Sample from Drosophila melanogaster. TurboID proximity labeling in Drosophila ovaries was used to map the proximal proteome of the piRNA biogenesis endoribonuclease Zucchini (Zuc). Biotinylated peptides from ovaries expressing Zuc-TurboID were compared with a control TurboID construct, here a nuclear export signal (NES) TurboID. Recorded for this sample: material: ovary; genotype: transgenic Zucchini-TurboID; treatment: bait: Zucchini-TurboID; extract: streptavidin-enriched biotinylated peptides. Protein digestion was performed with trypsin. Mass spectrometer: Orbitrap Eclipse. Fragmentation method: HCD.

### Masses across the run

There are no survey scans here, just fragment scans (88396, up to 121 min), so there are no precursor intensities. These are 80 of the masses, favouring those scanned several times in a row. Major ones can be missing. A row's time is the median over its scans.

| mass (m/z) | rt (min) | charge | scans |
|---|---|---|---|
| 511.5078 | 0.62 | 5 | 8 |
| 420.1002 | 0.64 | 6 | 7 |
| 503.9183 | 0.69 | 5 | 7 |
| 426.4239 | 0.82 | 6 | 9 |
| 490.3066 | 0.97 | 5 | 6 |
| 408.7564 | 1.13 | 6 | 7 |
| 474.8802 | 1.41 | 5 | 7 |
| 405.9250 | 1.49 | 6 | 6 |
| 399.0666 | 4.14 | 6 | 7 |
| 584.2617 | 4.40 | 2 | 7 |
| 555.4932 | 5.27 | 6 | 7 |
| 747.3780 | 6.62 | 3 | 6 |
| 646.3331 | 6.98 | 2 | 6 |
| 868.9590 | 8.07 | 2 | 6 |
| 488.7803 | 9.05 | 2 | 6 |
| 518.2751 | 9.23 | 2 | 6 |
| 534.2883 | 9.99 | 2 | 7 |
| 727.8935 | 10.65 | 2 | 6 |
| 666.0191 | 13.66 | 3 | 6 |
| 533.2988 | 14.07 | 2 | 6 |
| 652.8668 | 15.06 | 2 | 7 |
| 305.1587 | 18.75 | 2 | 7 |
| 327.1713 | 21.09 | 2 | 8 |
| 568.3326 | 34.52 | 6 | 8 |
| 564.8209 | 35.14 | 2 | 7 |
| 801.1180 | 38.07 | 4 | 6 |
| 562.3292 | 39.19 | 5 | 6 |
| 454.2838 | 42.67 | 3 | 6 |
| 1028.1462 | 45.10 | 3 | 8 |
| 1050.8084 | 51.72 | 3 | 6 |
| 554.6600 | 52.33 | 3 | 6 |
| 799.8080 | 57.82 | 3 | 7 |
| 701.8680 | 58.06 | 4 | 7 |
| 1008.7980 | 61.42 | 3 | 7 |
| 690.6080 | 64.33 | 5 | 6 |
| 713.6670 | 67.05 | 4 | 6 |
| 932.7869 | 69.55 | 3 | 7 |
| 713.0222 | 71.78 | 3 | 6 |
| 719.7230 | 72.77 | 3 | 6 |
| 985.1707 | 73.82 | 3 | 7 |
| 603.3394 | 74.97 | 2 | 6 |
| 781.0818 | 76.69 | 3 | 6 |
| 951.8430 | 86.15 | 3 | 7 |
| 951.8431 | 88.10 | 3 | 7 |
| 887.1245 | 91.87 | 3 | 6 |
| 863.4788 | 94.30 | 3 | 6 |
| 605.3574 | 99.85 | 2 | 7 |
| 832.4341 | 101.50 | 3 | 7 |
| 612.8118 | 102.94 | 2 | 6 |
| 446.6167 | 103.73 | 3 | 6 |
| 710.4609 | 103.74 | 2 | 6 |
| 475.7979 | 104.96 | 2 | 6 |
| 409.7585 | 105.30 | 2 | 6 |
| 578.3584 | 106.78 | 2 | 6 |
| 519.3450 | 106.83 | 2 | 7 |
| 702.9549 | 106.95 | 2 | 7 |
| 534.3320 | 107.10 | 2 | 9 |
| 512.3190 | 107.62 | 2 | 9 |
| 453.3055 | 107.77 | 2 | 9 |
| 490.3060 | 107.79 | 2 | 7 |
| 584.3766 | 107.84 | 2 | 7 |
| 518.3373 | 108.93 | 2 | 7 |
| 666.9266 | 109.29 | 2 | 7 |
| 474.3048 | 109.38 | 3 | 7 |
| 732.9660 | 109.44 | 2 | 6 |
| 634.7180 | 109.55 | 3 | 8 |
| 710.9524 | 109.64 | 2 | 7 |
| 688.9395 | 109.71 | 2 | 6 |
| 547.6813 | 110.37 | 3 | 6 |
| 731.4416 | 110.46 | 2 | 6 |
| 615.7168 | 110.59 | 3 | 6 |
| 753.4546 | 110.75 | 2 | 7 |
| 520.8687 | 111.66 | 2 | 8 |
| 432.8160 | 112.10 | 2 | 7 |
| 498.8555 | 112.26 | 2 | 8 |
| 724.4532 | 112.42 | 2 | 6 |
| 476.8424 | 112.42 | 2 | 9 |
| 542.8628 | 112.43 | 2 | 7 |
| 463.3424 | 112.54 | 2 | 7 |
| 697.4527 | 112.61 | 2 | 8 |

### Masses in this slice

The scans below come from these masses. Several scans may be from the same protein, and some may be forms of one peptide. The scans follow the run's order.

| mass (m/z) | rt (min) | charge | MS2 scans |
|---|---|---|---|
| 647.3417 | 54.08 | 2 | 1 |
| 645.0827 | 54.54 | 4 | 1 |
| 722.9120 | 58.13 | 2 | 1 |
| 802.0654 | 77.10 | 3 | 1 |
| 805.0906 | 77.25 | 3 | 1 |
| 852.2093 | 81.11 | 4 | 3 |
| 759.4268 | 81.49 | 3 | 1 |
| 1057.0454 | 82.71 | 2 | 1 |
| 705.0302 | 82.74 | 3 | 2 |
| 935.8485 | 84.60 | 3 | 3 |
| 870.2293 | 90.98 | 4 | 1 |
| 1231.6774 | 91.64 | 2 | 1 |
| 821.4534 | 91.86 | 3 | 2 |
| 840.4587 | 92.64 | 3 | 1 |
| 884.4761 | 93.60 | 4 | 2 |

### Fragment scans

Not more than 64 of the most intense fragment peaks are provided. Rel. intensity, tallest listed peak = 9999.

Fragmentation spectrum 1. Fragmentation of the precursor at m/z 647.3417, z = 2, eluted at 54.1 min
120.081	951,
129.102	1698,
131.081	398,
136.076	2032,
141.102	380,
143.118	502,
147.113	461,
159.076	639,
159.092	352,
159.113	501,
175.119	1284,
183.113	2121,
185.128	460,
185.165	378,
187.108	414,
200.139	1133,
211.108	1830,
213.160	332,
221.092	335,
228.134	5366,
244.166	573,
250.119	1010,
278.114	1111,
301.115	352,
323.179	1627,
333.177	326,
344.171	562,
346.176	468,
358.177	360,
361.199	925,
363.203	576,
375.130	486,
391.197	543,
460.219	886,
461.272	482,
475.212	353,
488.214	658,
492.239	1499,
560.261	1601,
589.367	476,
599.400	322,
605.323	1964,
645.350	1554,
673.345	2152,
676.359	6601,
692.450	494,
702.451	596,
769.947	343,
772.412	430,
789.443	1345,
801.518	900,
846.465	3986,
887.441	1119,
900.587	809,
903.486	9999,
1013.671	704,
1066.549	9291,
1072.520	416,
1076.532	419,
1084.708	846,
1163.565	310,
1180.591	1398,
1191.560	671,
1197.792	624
ID: LNYGGIALMWR - very high, 99%
Ions assigned: 175.119 = y1 +R, 361.199 = y2 +W, 492.239 = y3 +M, 605.323 = y4 +L, 676.359 = y5 +A, 789.443 = y6 +I, 846.465 = y7 +G, 903.486 = y8 +G, 1066.549 = y9 +Y, 1180.591 = y10 +N, 228.134 = b2 +LN, 391.197 = b3 +Y, 344.171 = y2-NH3, 475.212 = y3-NH3, 772.412 = y6-NH3, 1163.565 = y10-NH3, 211.108 = b2-NH3, 488.214 = b5-NH3, 200.139 = a2, 363.203 = a3, 185.128 = int. IA, 221.092 = int. YG, 250.119 = int. NY-CO, 278.114 = int. NY, 136.076 = imm Y, 159.092 = imm W
Another precursor seems to contribute: SVRGC(+57.02)IVDANMSVLALVVLKKGEK/4 at m/z 647.37, with 147.113 = y1, 187.108 = b2, 333.177 = y3, 461.272 = y4, 560.261 = b5, 589.367 = y5, 673.345 = b6, 702.451 = y6, 801.518 = y7, 887.441 = b8, 900.587 = y8, 1013.671 = y9, 1072.520 = b10, 1084.708 = y10, 1197.792 = y11

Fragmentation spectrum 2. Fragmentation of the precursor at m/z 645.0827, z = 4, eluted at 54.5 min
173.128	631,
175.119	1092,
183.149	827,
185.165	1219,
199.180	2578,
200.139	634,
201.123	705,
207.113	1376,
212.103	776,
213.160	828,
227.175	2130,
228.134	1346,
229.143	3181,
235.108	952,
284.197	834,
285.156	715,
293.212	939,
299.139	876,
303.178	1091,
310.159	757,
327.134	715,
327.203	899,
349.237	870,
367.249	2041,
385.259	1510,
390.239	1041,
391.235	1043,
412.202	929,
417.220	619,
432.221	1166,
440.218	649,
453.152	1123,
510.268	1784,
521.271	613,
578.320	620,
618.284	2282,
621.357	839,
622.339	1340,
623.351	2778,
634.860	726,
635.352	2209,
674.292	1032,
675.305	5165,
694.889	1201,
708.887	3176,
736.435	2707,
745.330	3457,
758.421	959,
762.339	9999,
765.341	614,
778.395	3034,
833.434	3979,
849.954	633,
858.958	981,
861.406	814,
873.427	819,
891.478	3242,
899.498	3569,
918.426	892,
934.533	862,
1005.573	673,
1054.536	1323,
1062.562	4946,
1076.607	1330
ID: RC(+57.02)DELAKLGLLFVGSGVSGGEEGAR - very high, 99%
Ions assigned: 175.119 = y1 +R, 303.178 = y3 +GA, 432.221 = y4 +E, 618.284 = y6 +GE, 675.305 = y7 +G, 762.339 = y8 +S, 861.406 = y9 +V, 918.426 = y10 +G, 674.292 = b5, 745.330 = b6 +A, 873.427 = b7 +K, 635.352 = b11^2, 708.887 = b12^2 +F, 758.421 = b13^2 +V, 858.958 = b16^2 +GSG, 849.954 = b16-H2O^2, 284.197 = int. LGL

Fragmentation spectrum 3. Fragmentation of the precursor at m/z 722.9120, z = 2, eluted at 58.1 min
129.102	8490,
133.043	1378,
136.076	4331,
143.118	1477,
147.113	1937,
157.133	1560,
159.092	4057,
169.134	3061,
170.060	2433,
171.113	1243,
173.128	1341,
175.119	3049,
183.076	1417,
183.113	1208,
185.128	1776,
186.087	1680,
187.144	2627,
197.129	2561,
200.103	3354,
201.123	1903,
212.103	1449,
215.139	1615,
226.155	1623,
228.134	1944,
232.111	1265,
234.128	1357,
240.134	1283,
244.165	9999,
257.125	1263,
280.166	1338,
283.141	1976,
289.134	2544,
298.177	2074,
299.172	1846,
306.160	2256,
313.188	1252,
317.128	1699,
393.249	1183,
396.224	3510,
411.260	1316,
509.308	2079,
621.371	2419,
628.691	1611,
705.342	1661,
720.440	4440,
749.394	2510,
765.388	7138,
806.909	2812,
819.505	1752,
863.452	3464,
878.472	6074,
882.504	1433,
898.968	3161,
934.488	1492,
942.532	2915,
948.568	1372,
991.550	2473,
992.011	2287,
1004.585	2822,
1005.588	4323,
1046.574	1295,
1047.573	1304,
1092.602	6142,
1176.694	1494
ID: GVPVTLIGEAVFSR - high, 85% / something else - very low, 15%
Ions assigned: 175.119 = y1 +R, 765.388 = y7, 878.472 = y8 +I, 991.550 = y9 +L, 1092.602 = y10 +T, 129.102 = a2, 226.155 = a3, 280.166 = int. PVT-H2O, 298.177 = int. PVT, 411.260 = int. PVTL

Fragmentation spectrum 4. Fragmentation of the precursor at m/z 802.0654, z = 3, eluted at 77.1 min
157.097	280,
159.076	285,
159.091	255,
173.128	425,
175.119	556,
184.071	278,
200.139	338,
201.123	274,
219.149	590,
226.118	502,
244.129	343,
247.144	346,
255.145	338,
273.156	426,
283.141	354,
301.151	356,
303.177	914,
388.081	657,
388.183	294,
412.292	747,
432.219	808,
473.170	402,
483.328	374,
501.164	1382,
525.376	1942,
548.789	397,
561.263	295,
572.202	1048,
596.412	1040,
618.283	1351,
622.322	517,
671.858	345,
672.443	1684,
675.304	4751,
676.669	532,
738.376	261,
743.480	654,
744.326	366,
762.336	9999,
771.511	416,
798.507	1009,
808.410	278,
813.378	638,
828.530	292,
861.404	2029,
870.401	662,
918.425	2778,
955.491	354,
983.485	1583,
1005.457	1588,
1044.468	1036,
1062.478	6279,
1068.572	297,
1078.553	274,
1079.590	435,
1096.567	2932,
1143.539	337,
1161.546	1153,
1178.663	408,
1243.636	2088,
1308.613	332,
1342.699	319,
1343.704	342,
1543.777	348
Relative to scan 2, this peptide measures about 173.13 Da lighter. Recurring here: that scan's y1, y3, y4, y6, y7, y8, y9 and y10. Moved by the same mass, divided by the ion's charge: scan 2's b5 to 501.164 (b4 here), b6 to 572.202 (b5 here), b11^2 to 548.789 (b10^2 here), b12^2 to 622.322 (b11^2 here), b13^2 to 671.858 (b12^2 here).
ID: C(+39.99)DELAKLGLLFVGSGVSGGEEGAR - moderate, 70% / something else - very low, 30%
Ions assigned: 175.119 = y1 +R, 303.177 = y3 +GA, 432.219 = y4 +E, 561.263 = y5 +E, 618.283 = y6 +G, 675.304 = y7 +G, 762.336 = y8 +S, 861.404 = y9 +V, 918.425 = y10 +G, 1005.457 = y11 +S, 1062.478 = y12 +G, 1161.546 = y13 +V, 1308.613 = y14 +F, 388.081 = b3 +C(+39.99)DE, 501.164 = b4 +L, 572.202 = b5 +A, 813.378 = b7 +KL, 870.401 = b8 +G, 983.485 = b9 +L, 1096.567 = b10 +L, 548.789 = b10^2, 1243.636 = b11 +F, 622.322 = b11^2, 1342.699 = b12 +V, 671.858 = b12^2, 1543.777 = b15 +GSG, 744.326 = y8-H2O, 1044.468 = y12-H2O, 1143.539 = y13-H2O, 1078.553 = b10-H2O, 473.170 = a4, 955.491 = a9, 1068.572 = a10, 157.097 = int. VG, 200.139 = int. AK, 219.149 = int. FV-CO, 226.118 = int. VGS-H2O, 244.129 = int. VGS, 247.144 = int. FV, 301.151 = int. VGSG, 412.292 = int. KLGL, 1343.704 = b12 isotope

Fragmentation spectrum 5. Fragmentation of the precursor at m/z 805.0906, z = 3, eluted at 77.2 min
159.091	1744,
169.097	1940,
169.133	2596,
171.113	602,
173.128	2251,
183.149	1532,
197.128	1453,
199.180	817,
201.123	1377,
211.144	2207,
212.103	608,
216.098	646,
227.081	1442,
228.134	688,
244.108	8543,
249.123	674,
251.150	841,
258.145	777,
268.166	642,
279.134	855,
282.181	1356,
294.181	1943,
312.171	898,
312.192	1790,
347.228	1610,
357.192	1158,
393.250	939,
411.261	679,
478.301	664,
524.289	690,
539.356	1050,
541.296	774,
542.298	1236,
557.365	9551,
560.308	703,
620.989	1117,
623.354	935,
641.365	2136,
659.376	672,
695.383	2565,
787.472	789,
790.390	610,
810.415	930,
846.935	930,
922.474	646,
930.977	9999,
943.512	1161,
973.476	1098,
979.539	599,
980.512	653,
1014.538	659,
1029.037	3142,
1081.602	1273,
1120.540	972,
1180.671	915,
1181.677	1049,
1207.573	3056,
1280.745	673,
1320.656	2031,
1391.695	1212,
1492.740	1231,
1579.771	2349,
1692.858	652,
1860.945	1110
ID: WGIPVPALSTALSFYDGYRTAK - very high, 99%
Ions assigned: 695.383 = y6, 810.415 = y7 +D, 973.476 = y8 +Y, 1120.540 = y9 +F, 1207.573 = y10 +S, 1320.656 = y11 +L, 1391.695 = y12 +A, 1492.740 = y13 +T, 1579.771 = y14 +S, 790.390 = y14^2, 1692.858 = y15 +L, 846.935 = y15^2, 1860.945 = y17 +PA, 930.977 = y17^2, 980.512 = y18^2 +V, 1029.037 = y19^2 +P, 244.108 = b2 +WG, 357.192 = b3 +I, 201.123 = y2-NH3, 169.097 = int. PA, 169.133 = int. PV-CO, 171.113 = int. GI, 183.149 = int. IP-CO, 197.128 = int. PV, 211.144 = int. IP, 268.166 = int. GIP, 282.181 = int. PAL, 294.181 = int. PVP, 478.301 = int. PVPAL, 541.296 = int. PALSTA, 159.091 = imm W

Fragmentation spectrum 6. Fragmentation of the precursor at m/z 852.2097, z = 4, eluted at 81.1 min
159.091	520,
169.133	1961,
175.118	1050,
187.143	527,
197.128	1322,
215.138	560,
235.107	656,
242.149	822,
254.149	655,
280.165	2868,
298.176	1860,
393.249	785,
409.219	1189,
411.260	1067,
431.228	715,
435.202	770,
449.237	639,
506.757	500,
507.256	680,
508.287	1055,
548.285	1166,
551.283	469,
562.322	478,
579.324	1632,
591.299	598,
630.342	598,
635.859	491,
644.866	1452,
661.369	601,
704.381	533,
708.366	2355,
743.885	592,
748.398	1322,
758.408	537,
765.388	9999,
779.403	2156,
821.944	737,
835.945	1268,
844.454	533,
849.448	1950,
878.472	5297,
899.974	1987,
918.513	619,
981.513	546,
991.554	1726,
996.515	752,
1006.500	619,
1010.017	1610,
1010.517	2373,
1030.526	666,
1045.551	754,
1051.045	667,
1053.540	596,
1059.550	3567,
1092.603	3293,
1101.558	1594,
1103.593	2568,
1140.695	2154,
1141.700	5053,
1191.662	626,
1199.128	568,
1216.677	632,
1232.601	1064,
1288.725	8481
Relative to scan 3, the neutral mass is about 1961.00 Da heavier. Recurring here: scan 3's y1, y7, y8, y9 and y10.
ID: DTAGQKGTGKWTAIAALQYGVPVTLIGEAVFSR - very high, 99%
Ions assigned: 175.118 = y1 +R, 409.219 = y3 +FS, 508.287 = y4 +V, 579.324 = y5 +A, 708.366 = y6 +E, 765.388 = y7 +G, 878.472 = y8 +I, 991.554 = y9 +L, 1092.603 = y10 +T, 1191.662 = y11 +V, 1288.725 = y12 +P, 644.866 = y12^2, 743.885 = b15^2, 779.403 = b16^2 +A, 835.945 = b17^2 +L, 899.974 = b18^2 +Q, 981.513 = b19^2 +Y, 1010.017 = b20^2 +G, 1059.550 = b21^2 +V, 431.228 = y8-NH3^2, 635.859 = y12-H2O^2, 1051.045 = b21-NH3^2, 1199.128 = b24-H2O^2, 169.133 = int. VP-CO, 187.143 = int. TL-CO, 197.128 = int. VP, 215.138 = int. TL, 235.107 = int. FS, 242.149 = int. LQ, 254.149 = int. GVP, 280.165 = int. PVT-H2O, 298.176 = int. PVT, 411.260 = int. PVTL, 159.091 = imm W, 1010.517 = b20^2 isotope
Another precursor seems to contribute: LADQC(+57.02)TGLQGFLIFHSFGGGTGSGFTSLLMER/4 at m/z 851.92, with 435.202 = y3, 548.285 = y4, 661.369 = y5, 748.398 = y6, 849.448 = y7, 996.515 = y8, 1053.540 = y9

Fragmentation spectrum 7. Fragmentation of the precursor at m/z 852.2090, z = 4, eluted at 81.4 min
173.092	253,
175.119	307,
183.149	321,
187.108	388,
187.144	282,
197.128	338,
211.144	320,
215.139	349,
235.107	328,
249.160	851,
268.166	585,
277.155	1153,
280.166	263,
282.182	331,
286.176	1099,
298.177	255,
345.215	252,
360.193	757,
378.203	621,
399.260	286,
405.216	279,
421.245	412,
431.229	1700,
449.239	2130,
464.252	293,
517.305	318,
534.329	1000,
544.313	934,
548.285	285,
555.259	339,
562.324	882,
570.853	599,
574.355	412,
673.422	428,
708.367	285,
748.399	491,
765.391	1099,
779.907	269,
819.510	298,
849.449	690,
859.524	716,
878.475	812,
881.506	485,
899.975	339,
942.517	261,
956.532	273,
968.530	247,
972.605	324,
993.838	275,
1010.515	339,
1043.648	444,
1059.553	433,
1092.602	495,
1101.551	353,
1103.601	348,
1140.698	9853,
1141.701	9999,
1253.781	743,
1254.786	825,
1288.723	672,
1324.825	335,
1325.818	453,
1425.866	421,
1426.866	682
The same precursor as scan 6 and at about the same time. Recurring here: that scan's b18^2, b21^2, y1, y6, y7, y8, y10 and y12.
ID: DTAGQKGTGKWTAIAALQYGVPVTLIGEAVFSR - low, 60% / something else - low, 40%
Ions assigned: 175.119 = y1 +R, 708.367 = y6, 765.391 = y7 +G, 878.475 = y8 +I, 1092.602 = y10 +TL, 1288.723 = y12 +PV, 899.975 = b18^2, 1059.553 = b21^2 +YGV, 431.229 = y8-NH3^2
Another precursor seems to contribute: YLTALPAISVVTNVLK/2 at m/z 851.51, with 277.155 = b2, 378.203 = b3, 449.239 = b4, 562.324 = b5, 574.355 = y5, 673.422 = y6, 859.524 = y8, 972.605 = y9, 1043.648 = y10, 1140.698 = y11, 1253.781 = y12, 1324.825 = y13, 1425.866 = y14

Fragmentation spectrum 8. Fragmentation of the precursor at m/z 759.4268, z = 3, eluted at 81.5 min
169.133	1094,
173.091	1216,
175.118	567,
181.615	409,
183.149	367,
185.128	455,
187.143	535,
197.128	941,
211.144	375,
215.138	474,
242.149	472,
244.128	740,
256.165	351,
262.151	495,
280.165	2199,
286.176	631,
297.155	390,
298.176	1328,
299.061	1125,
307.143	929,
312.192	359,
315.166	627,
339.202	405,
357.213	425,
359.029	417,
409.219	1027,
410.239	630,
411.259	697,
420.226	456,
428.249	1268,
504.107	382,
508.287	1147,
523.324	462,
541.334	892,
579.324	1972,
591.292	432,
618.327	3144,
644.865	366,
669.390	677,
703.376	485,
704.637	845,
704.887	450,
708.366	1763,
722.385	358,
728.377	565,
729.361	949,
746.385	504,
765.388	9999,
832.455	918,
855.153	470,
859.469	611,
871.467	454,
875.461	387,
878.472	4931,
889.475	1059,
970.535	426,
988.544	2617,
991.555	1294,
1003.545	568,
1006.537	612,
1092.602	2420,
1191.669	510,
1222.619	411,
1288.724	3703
Compared with scan 3, this peptide measures about 831.45 Da heavier. The peaks in common include that scan's y1, y7, y8, y9 and y10.
ID: TAIAALQYGVPVTLIGEAVFSR - very high, 99%
Ions assigned: 175.118 = y1 +R, 262.151 = y2 +S, 409.219 = y3 +F, 508.287 = y4 +V, 579.324 = y5 +A, 708.366 = y6 +E, 765.388 = y7 +G, 878.472 = y8 +I, 991.555 = y9 +L, 1092.602 = y10 +T, 1191.669 = y11 +V, 1288.724 = y12 +P, 644.865 = y12^2, 173.091 = b2 +TA, 286.176 = b3 +I, 357.213 = b4 +A, 428.249 = b5 +A, 541.334 = b6 +L, 669.390 = b7 +Q, 832.455 = b8 +Y, 889.475 = b9 +G, 988.544 = b10 +V, 859.469 = y16-H2O^2, 339.202 = b4-H2O, 410.239 = b5-H2O, 523.324 = b6-H2O, 871.467 = b9-H2O, 970.535 = b10-H2O, 169.133 = int. VP-CO, 185.128 = int. AI, 187.143 = int. TL-CO, 197.128 = int. VP, 215.138 = int. TL, 242.149 = int. LQ, 256.165 = int. AIA, 280.165 = int. PVT-H2O, 298.176 = int. PVT, 411.259 = int. PVTL

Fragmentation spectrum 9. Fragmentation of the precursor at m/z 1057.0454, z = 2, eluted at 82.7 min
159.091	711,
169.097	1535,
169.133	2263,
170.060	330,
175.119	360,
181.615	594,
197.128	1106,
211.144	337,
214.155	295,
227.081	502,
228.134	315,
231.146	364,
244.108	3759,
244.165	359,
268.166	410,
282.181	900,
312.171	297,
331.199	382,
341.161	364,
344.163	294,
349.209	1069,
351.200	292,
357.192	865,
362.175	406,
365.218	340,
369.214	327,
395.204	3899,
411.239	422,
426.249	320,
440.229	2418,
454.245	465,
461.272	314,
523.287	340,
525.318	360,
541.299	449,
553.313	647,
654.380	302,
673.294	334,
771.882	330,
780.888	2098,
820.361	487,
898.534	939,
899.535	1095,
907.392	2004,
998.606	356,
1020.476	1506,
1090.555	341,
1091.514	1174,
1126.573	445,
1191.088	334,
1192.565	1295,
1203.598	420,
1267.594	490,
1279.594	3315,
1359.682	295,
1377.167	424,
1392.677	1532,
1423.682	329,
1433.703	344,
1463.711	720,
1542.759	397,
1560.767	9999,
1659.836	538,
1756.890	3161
Relative to scan 5, this peptide measures about 300.17 Da lighter. Recurring here: that scan's b2 and b3. Shifted by that mass: that scan's y6 to 395.204 (y3 here), y8 to 673.294 (y5 here), y9 to 820.361 (y6 here), y10 to 907.392 (y7 here), y11 to 1020.476 (y8 here).
ID: WGIPVPALSTALSFYDGYR - very high, 99%
Ions assigned: 175.119 = y1 +R, 395.204 = y3 +GY, 673.294 = y5 +YD, 820.361 = y6 +F, 907.392 = y7 +S, 1020.476 = y8 +L, 1091.514 = y9 +A, 1192.565 = y10 +T, 1279.594 = y11 +S, 1392.677 = y12 +L, 1463.711 = y13 +A, 1560.767 = y14 +P, 780.888 = y14^2, 1659.836 = y15 +V, 1756.890 = y16 +P, 244.108 = b2 +WG, 357.192 = b3 +I, 454.245 = b4 +P, 553.313 = b5 +V, 1542.759 = y14-H2O, 771.882 = y14-H2O^2, 426.249 = a4, 525.318 = a5, 169.097 = int. PA, 169.133 = int. PV-CO, 197.128 = int. PV, 211.144 = int. IP, 268.166 = int. GIP, 282.181 = int. PAL, 365.218 = int. PVPA, 369.214 = int. PALS, 541.299 = int. PALSTA, 159.091 = imm W

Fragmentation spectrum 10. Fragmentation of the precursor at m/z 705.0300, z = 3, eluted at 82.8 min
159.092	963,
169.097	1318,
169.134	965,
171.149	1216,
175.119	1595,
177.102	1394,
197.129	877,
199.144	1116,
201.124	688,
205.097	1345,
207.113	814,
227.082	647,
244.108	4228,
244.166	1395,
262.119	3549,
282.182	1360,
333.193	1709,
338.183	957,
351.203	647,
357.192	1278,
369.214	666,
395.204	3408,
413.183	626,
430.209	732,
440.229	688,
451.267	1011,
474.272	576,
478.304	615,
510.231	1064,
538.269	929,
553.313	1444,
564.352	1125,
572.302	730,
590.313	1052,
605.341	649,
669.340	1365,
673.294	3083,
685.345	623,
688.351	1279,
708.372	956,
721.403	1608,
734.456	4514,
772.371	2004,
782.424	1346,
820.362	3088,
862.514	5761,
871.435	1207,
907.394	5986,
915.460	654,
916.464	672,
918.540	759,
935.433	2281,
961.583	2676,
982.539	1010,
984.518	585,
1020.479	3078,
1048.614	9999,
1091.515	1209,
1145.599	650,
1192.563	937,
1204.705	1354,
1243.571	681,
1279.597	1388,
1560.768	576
The same neutral mass as scan 9, at another charge and at about the same time. Shared peaks include scan 9's y5, y6, y7, y8, y9, y10, y11 and y14.
ID: WGIPVPALSTALSFYDGYR - very high, 99%
Ions assigned: 175.119 = y1 +R, 338.183 = y2 +Y, 395.204 = y3 +G, 510.231 = y4 +D, 673.294 = y5 +Y, 820.362 = y6 +F, 907.394 = y7 +S, 1020.479 = y8 +L, 1091.515 = y9 +A, 1192.563 = y10 +T, 1279.597 = y11 +S, 1560.768 = y14 +PAL, 244.108 = b2 +WG, 357.192 = b3 +I, 553.313 = b5 +PV, 721.403 = b7 +PA, 772.371 = y14-NH3^2, 282.182 = int. PAL, 369.214 = int. PALS, 478.304 = int. PVPAL, 159.092 = imm W
Another precursor seems to contribute: GFGVSVQGIIIYR/2 at m/z 704.90, with 205.097 = b2, 262.119 = b3, 451.267 = y3, 564.352 = y4, 734.456 = y6, 862.514 = y7, 961.583 = y8, 1048.614 = y9, 1204.705 = y11

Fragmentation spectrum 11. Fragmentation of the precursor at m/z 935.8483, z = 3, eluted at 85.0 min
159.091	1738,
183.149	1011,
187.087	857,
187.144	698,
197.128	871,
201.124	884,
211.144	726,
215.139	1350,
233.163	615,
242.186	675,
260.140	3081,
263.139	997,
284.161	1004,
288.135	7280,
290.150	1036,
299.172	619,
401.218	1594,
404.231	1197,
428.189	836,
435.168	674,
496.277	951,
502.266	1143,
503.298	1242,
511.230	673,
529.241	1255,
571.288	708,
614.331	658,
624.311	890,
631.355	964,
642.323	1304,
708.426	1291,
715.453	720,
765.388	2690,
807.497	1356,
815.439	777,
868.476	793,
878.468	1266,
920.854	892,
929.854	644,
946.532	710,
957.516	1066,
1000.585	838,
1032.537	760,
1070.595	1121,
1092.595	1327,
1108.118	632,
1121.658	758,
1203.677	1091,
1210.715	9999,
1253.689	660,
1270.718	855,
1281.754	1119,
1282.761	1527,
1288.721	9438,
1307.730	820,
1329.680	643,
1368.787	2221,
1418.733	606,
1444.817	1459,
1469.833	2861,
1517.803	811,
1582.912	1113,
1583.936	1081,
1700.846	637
Compared with scan 8, this peptide measures about 529.26 Da heavier. The peaks in common include that scan's y7, y8, y10 and y12. Shifted by that mass: that scan's b3 to 815.439 (b8 here), b5 to 957.516 (b10 here), b6 to 1070.595 (b11 here), b9 to 1418.733 (b14 here), b10 to 1517.803 (b15 here).
ID: GTGKWTAIAALQYGVPVTLIGEAVFSR - high, 90%
Ions assigned: 765.388 = y7, 878.468 = y8 +I, 496.277 = y9^2 +L, 1092.595 = y10 +T, 1288.721 = y12 +PV, 1444.817 = y14 +GV, 868.476 = y16^2 +QY, 815.439 = b8, 957.516 = b10 +AA, 1070.595 = b11 +L, 1418.733 = b14 +QYG, 1517.803 = b15 +V, 1270.718 = y12-H2O, 929.854 = parent-H2O^3, 159.091 = imm W
Another precursor seems to contribute: TWITSAPIADVIVVWAK/2 at m/z 935.53, with 288.135 = b2, 401.218 = b3, 404.231 = y3, 502.266 = b4, 503.298 = y4, 1000.585 = y9, 1210.715 = y11, 1281.754 = y12, 1368.787 = y13, 1469.833 = y14, 1582.912 = y15

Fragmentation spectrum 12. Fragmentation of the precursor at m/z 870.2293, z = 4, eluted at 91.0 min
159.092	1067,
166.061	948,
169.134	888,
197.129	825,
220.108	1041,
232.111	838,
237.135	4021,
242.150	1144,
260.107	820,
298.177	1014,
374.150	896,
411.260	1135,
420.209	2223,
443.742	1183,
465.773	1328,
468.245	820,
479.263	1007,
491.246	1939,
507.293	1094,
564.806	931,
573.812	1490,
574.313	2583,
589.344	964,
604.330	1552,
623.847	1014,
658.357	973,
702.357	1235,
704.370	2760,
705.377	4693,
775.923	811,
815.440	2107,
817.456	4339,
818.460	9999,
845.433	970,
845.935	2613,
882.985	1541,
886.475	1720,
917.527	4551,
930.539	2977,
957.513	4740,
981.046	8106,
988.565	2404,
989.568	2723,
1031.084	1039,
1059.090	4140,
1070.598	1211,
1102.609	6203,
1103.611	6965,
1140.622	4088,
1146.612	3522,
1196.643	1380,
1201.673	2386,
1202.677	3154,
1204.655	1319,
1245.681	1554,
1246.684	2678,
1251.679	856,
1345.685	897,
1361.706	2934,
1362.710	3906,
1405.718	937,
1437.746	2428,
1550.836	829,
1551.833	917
Compared with scan 11, this peptide measures about 672.37 Da heavier. Shared peaks include that scan's b8, b10 and b11. Moved by the same mass, divided by the ion's charge: that scan's y7 to 1437.746 (y13 here), y8 to 1550.836 (y14 here), y16^2 to 1204.655 (y22^2 here).
ID: GTGKWTAIAALQYGVPVTLIGEAVFSRC(+57.02)LSALK - high, 90%
Ions assigned: 1251.679 = y11, 1437.746 = y13 +GE, 1550.836 = y14 +I, 775.923 = y14^2, 882.985 = y16^2 +TL, 981.046 = y18^2 +PV, 1059.090 = y20^2 +GV, 1140.622 = y21^2 +Y, 1204.655 = y22^2 +Q, 702.357 = b7, 815.440 = b8 +I, 886.475 = b9 +A, 443.742 = b9^2, 957.513 = b10 +A, 479.263 = b10^2, 1070.598 = b11 +L, 1361.706 = b13 +QY, 1362.710 = y12-H2O, 298.177 = int. PVT, 411.260 = int. PVTL, 159.092 = imm W, 1551.833 = y14 isotope
Another precursor seems to contribute: VHPALADLLTDVC(+57.02)VNAVLTIASADK/3 at m/z 869.47, with 237.135 = b2, 420.209 = y4, 491.246 = y5, 589.344 = b6, 604.330 = y6, 704.370 = b7, 705.377 = y7, 817.456 = b8, 818.460 = y8, 917.527 = y9, 930.539 = b9, 988.565 = y10, 1102.609 = y11, 1146.612 = b11, 1201.673 = y12, 1245.681 = b12, 1405.718 = b13

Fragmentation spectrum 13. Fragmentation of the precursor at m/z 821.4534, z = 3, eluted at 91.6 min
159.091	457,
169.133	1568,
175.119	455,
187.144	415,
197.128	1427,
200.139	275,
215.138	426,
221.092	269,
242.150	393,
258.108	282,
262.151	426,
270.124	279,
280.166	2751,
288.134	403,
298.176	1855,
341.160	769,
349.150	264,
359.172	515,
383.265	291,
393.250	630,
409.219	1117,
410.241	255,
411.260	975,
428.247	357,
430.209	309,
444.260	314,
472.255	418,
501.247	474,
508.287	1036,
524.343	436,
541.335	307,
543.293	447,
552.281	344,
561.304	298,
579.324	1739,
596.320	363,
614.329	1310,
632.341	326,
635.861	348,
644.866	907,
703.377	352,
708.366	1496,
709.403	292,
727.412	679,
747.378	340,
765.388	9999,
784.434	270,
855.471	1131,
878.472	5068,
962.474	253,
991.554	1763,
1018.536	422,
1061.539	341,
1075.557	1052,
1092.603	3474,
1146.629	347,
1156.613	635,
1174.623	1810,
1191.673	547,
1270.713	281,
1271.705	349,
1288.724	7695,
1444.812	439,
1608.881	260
Compared with scan 8, this peptide measures about 186.08 Da heavier. The peaks in common include that scan's y6, y7, y8, y9, y10, y11, y12 and y12^2. Moved by the same mass: that scan's b2 to 359.172 (b3 here), b3 to 472.255 (b4 here), b4 to 543.293 (b5 here), b5 to 614.329 (b6 here), b6 to 727.412 (b7 here).
ID: WTAIAALQYGVPVTLIGEAVFSR - very high, 99%
Ions assigned: 175.119 = y1 +R, 262.151 = y2 +S, 409.219 = y3 +F, 508.287 = y4 +V, 579.324 = y5 +A, 708.366 = y6 +E, 765.388 = y7 +G, 878.472 = y8 +I, 991.554 = y9 +L, 1092.603 = y10 +T, 1191.673 = y11 +V, 1288.724 = y12 +P, 644.866 = y12^2, 1444.812 = y14 +GV, 288.134 = b2 +WT, 359.172 = b3 +A, 472.255 = b4 +I, 543.293 = b5 +A, 614.329 = b6 +A, 727.412 = b7 +L, 855.471 = b8 +Q, 1018.536 = b9 +Y, 1075.557 = b10 +G, 1174.623 = b11 +V, 747.378 = y7-H2O, 1270.713 = y12-H2O, 1271.705 = y12-NH3, 635.861 = y12-H2O^2, 270.124 = b2-H2O, 341.160 = b3-H2O, 596.320 = b6-H2O, 709.403 = b7-H2O, 1156.613 = b11-H2O, 444.260 = a4, 1146.629 = a11, 169.133 = int. VP-CO, 187.144 = int. TL-CO, 197.128 = int. VP, 215.138 = int. TL, 221.092 = int. YG, 242.150 = int. LQ, 258.108 = int. GEA, 280.166 = int. PVT-H2O, 298.176 = int. PVT, 349.150 = int. QYG, 411.260 = int. PVTL, 524.343 = int. PVTLI, 159.091 = imm W

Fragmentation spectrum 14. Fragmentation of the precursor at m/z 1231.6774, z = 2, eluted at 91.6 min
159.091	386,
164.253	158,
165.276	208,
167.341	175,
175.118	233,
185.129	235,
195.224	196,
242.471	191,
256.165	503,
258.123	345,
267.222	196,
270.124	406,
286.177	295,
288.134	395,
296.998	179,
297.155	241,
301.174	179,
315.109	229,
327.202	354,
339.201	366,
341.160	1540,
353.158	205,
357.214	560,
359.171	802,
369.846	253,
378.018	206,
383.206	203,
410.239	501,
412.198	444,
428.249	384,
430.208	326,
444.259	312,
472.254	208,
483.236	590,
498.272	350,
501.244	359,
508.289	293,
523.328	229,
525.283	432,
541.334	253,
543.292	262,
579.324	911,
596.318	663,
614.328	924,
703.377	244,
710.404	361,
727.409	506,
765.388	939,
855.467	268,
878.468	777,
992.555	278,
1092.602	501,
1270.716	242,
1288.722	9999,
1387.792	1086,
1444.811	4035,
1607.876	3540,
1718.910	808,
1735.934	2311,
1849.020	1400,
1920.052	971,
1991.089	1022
Same neutral mass as scan 13, in a different charge state and at about the same time. Shared peaks include that scan's y1, y4, y5, y7, y8, y10, y12 and y14.
ID: WTAIAALQYGVPVTLIGEAVFSR - very high, 99%
Ions assigned: 175.118 = y1 +R, 508.289 = y4 +VFS, 579.324 = y5 +A, 765.388 = y7 +GE, 878.468 = y8 +I, 1092.602 = y10 +TL, 1288.722 = y12 +PV, 1387.792 = y13 +V, 1444.811 = y14 +G, 1607.876 = y15 +Y, 1735.934 = y16 +Q, 1849.020 = y17 +L, 1920.052 = y18 +A, 1991.089 = y19 +A, 288.134 = b2 +WT, 359.171 = b3 +A, 472.254 = b4 +I, 543.292 = b5 +A, 614.328 = b6 +A, 727.409 = b7 +L, 855.467 = b8 +Q, 1270.716 = y12-H2O, 1718.910 = y16-NH3, 270.124 = b2-H2O, 341.160 = b3-H2O, 525.283 = b5-H2O, 596.318 = b6-H2O, 444.259 = a4, 185.129 = int. AI, 256.165 = int. AIA, 286.177 = int. TAI, 327.202 = int. AIAA, 357.214 = int. TAIA, 159.091 = imm W

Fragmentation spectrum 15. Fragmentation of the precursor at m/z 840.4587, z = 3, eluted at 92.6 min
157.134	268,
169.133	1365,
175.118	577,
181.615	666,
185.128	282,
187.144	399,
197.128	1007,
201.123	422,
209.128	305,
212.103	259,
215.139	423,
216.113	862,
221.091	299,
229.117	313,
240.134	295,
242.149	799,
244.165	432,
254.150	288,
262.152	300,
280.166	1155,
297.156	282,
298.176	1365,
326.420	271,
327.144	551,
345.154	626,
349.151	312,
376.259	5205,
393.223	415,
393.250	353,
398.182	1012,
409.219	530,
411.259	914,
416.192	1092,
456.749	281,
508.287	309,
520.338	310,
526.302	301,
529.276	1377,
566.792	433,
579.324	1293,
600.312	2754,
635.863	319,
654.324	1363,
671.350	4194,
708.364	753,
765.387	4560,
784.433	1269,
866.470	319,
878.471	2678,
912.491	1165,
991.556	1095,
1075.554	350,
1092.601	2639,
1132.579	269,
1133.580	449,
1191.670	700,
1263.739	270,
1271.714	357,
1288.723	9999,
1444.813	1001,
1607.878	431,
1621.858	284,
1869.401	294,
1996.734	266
Relative to scan 14, this peptide measures about 57.01 Da heavier. Shared peaks include scan 14's y4, y5, y7, y8, y10, y12, y14 and y15. Moved by the same mass: that scan's b2 to 345.154, b3 to 416.192, b4 to 529.276, b5 to 600.312, b6 to 671.350.
ID: (+57.02)-WTAIAALQYGVPVTLIGEAVFSR - moderate, 75% / something else - very low, 25%
Ions assigned: 175.118 = y1 +R, 262.152 = y2 +S, 409.219 = y3 +F, 508.287 = y4 +V, 579.324 = y5 +A, 708.364 = y6 +E, 765.387 = y7 +G, 878.471 = y8 +I, 991.556 = y9 +L, 1092.601 = y10 +T, 1191.670 = y11 +V, 1288.723 = y12 +P, 1444.813 = y14 +GV, 1607.878 = y15 +Y, 345.154 = b2 +(+57.02)-WT, 416.192 = b3 +A, 529.276 = b4 +I, 600.312 = b5 +A, 671.350 = b6 +A, 784.433 = b7 +L, 912.491 = b8 +Q, 1075.554 = b9 +Y, 1132.579 = b10 +G, 635.863 = y12-H2O^2, 327.144 = b2-H2O, 398.182 = b3-H2O, 216.113 = a1, 157.134 = int. AI-CO, 169.133 = int. VP-CO, 185.128 = int. AI, 187.144 = int. TL-CO, 197.128 = int. VP, 201.123 = int. VT, 215.139 = int. TL, 221.091 = int. YG, 242.149 = int. LQ, 254.150 = int. GVP, 280.166 = int. PVT-H2O, 298.176 = int. PVT, 349.151 = int. QYG, 411.259 = int. PVTL

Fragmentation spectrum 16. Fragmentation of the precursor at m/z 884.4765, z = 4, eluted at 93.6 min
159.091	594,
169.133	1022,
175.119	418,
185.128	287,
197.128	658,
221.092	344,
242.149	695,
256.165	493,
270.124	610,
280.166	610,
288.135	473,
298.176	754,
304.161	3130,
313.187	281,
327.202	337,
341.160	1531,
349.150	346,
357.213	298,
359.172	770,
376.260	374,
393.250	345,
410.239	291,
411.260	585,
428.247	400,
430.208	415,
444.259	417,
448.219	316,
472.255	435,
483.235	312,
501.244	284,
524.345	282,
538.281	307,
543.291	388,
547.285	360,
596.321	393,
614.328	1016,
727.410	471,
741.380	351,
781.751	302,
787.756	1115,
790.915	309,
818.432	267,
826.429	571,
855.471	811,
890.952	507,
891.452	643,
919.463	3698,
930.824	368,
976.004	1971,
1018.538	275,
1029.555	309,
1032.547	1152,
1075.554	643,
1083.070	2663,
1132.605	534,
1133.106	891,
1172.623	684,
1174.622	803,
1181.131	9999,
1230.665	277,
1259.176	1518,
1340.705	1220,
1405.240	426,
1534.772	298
Compared with scan 14, this peptide measures about 1072.54 Da heavier. The peaks in common include scan 14's b2, b3, b4, b5, b6, b7, b8 and y1.
ID: WTAIAALQYGVPVTLIGEAVFSRC(+57.02)LSALKDER - very high, 99%
Ions assigned: 175.119 = y1 +R, 304.161 = y2 +E, 547.285 = y4 +KD, 818.432 = y7 +SAL, 741.380 = y12^2, 790.915 = y13^2 +V, 826.429 = y14^2 +A, 890.952 = y15^2 +E, 919.463 = y16^2 +G, 976.004 = y17^2 +I, 1032.547 = y18^2 +L, 1083.070 = y19^2 +T, 1132.605 = y20^2 +V, 1181.131 = y21^2 +P, 787.756 = y21^3, 1230.665 = y22^2 +V, 1259.176 = y23^2 +G, 1340.705 = y24^2 +Y, 288.135 = b2 +WT, 359.172 = b3 +A, 472.255 = b4 +I, 543.291 = b5 +A, 614.328 = b6 +A, 727.410 = b7 +L, 855.471 = b8 +Q, 1018.538 = b9 +Y, 1075.554 = b10 +G, 1174.622 = b11 +V, 1172.623 = y21-NH3^2, 270.124 = b2-H2O, 341.160 = b3-H2O, 596.321 = b6-H2O, 444.259 = a4, 169.133 = int. VP-CO, 185.128 = int. AI, 197.128 = int. VP, 221.092 = int. YG, 242.149 = int. LQ, 256.165 = int. AIA, 280.166 = int. PVT-H2O, 298.176 = int. PVT, 313.187 = int. ALQ, 327.202 = int. AIAA, 349.150 = int. QYG, 357.213 = int. LKD, 411.260 = int. PVTL, 428.247 = int. ALKD, 448.219 = int. QYGV, 524.345 = int. PVTLI, 159.091 = imm W, 891.452 = y15^2 isotope, 1133.106 = y20^2 isotope

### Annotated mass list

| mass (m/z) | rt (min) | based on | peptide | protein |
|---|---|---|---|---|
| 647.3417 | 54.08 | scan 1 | LNYGGIALMWR | Pgd |
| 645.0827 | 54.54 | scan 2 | RC(+57.02)DELAKLGLLFVGSGVSGGEEGAR | Pgd |
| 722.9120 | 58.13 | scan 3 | GVPVTLIGEAVFSR | Pgd |
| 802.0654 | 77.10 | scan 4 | C(+39.99)DELAKLGLLFVGSGVSGGEEGAR (uncertain) | Pgd, if the peptide is right |
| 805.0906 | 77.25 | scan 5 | WGIPVPALSTALSFYDGYRTAK | Pgd |
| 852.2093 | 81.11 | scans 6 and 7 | DTAGQKGTGKWTAIAALQYGVPVTLIGEAVFSR | Pgd |
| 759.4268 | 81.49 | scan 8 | TAIAALQYGVPVTLIGEAVFSR | Pgd |
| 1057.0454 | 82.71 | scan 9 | WGIPVPALSTALSFYDGYR | Pgd |
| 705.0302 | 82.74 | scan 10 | WGIPVPALSTALSFYDGYR | Pgd |
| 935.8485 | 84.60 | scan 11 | GTGKWTAIAALQYGVPVTLIGEAVFSR | Pgd |
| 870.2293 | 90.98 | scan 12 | GTGKWTAIAALQYGVPVTLIGEAVFSRC(+57.02)LSALK | Pgd |
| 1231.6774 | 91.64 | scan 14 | WTAIAALQYGVPVTLIGEAVFSR | Pgd |
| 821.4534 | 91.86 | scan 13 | WTAIAALQYGVPVTLIGEAVFSR | Pgd |
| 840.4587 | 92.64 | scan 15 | (+57.02)-WTAIAALQYGVPVTLIGEAVFSR (uncertain) | Pgd, if the peptide is right |
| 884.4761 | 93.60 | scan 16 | WTAIAALQYGVPVTLIGEAVFSRC(+57.02)LSALKDER | Pgd |

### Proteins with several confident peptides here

- Scans 1, 2, 3, 5, 6, 8, 9, 10, 11, 12, 13, 14 and 16: 11 peptides of 6-phosphogluconate dehydrogenase, decarboxylating (Pgd, P41572). These scans cover residues 113-137, 254-295, 351-361 and 414-435 of its 481 residues. Scans 4, 7 and 15 may belong here too.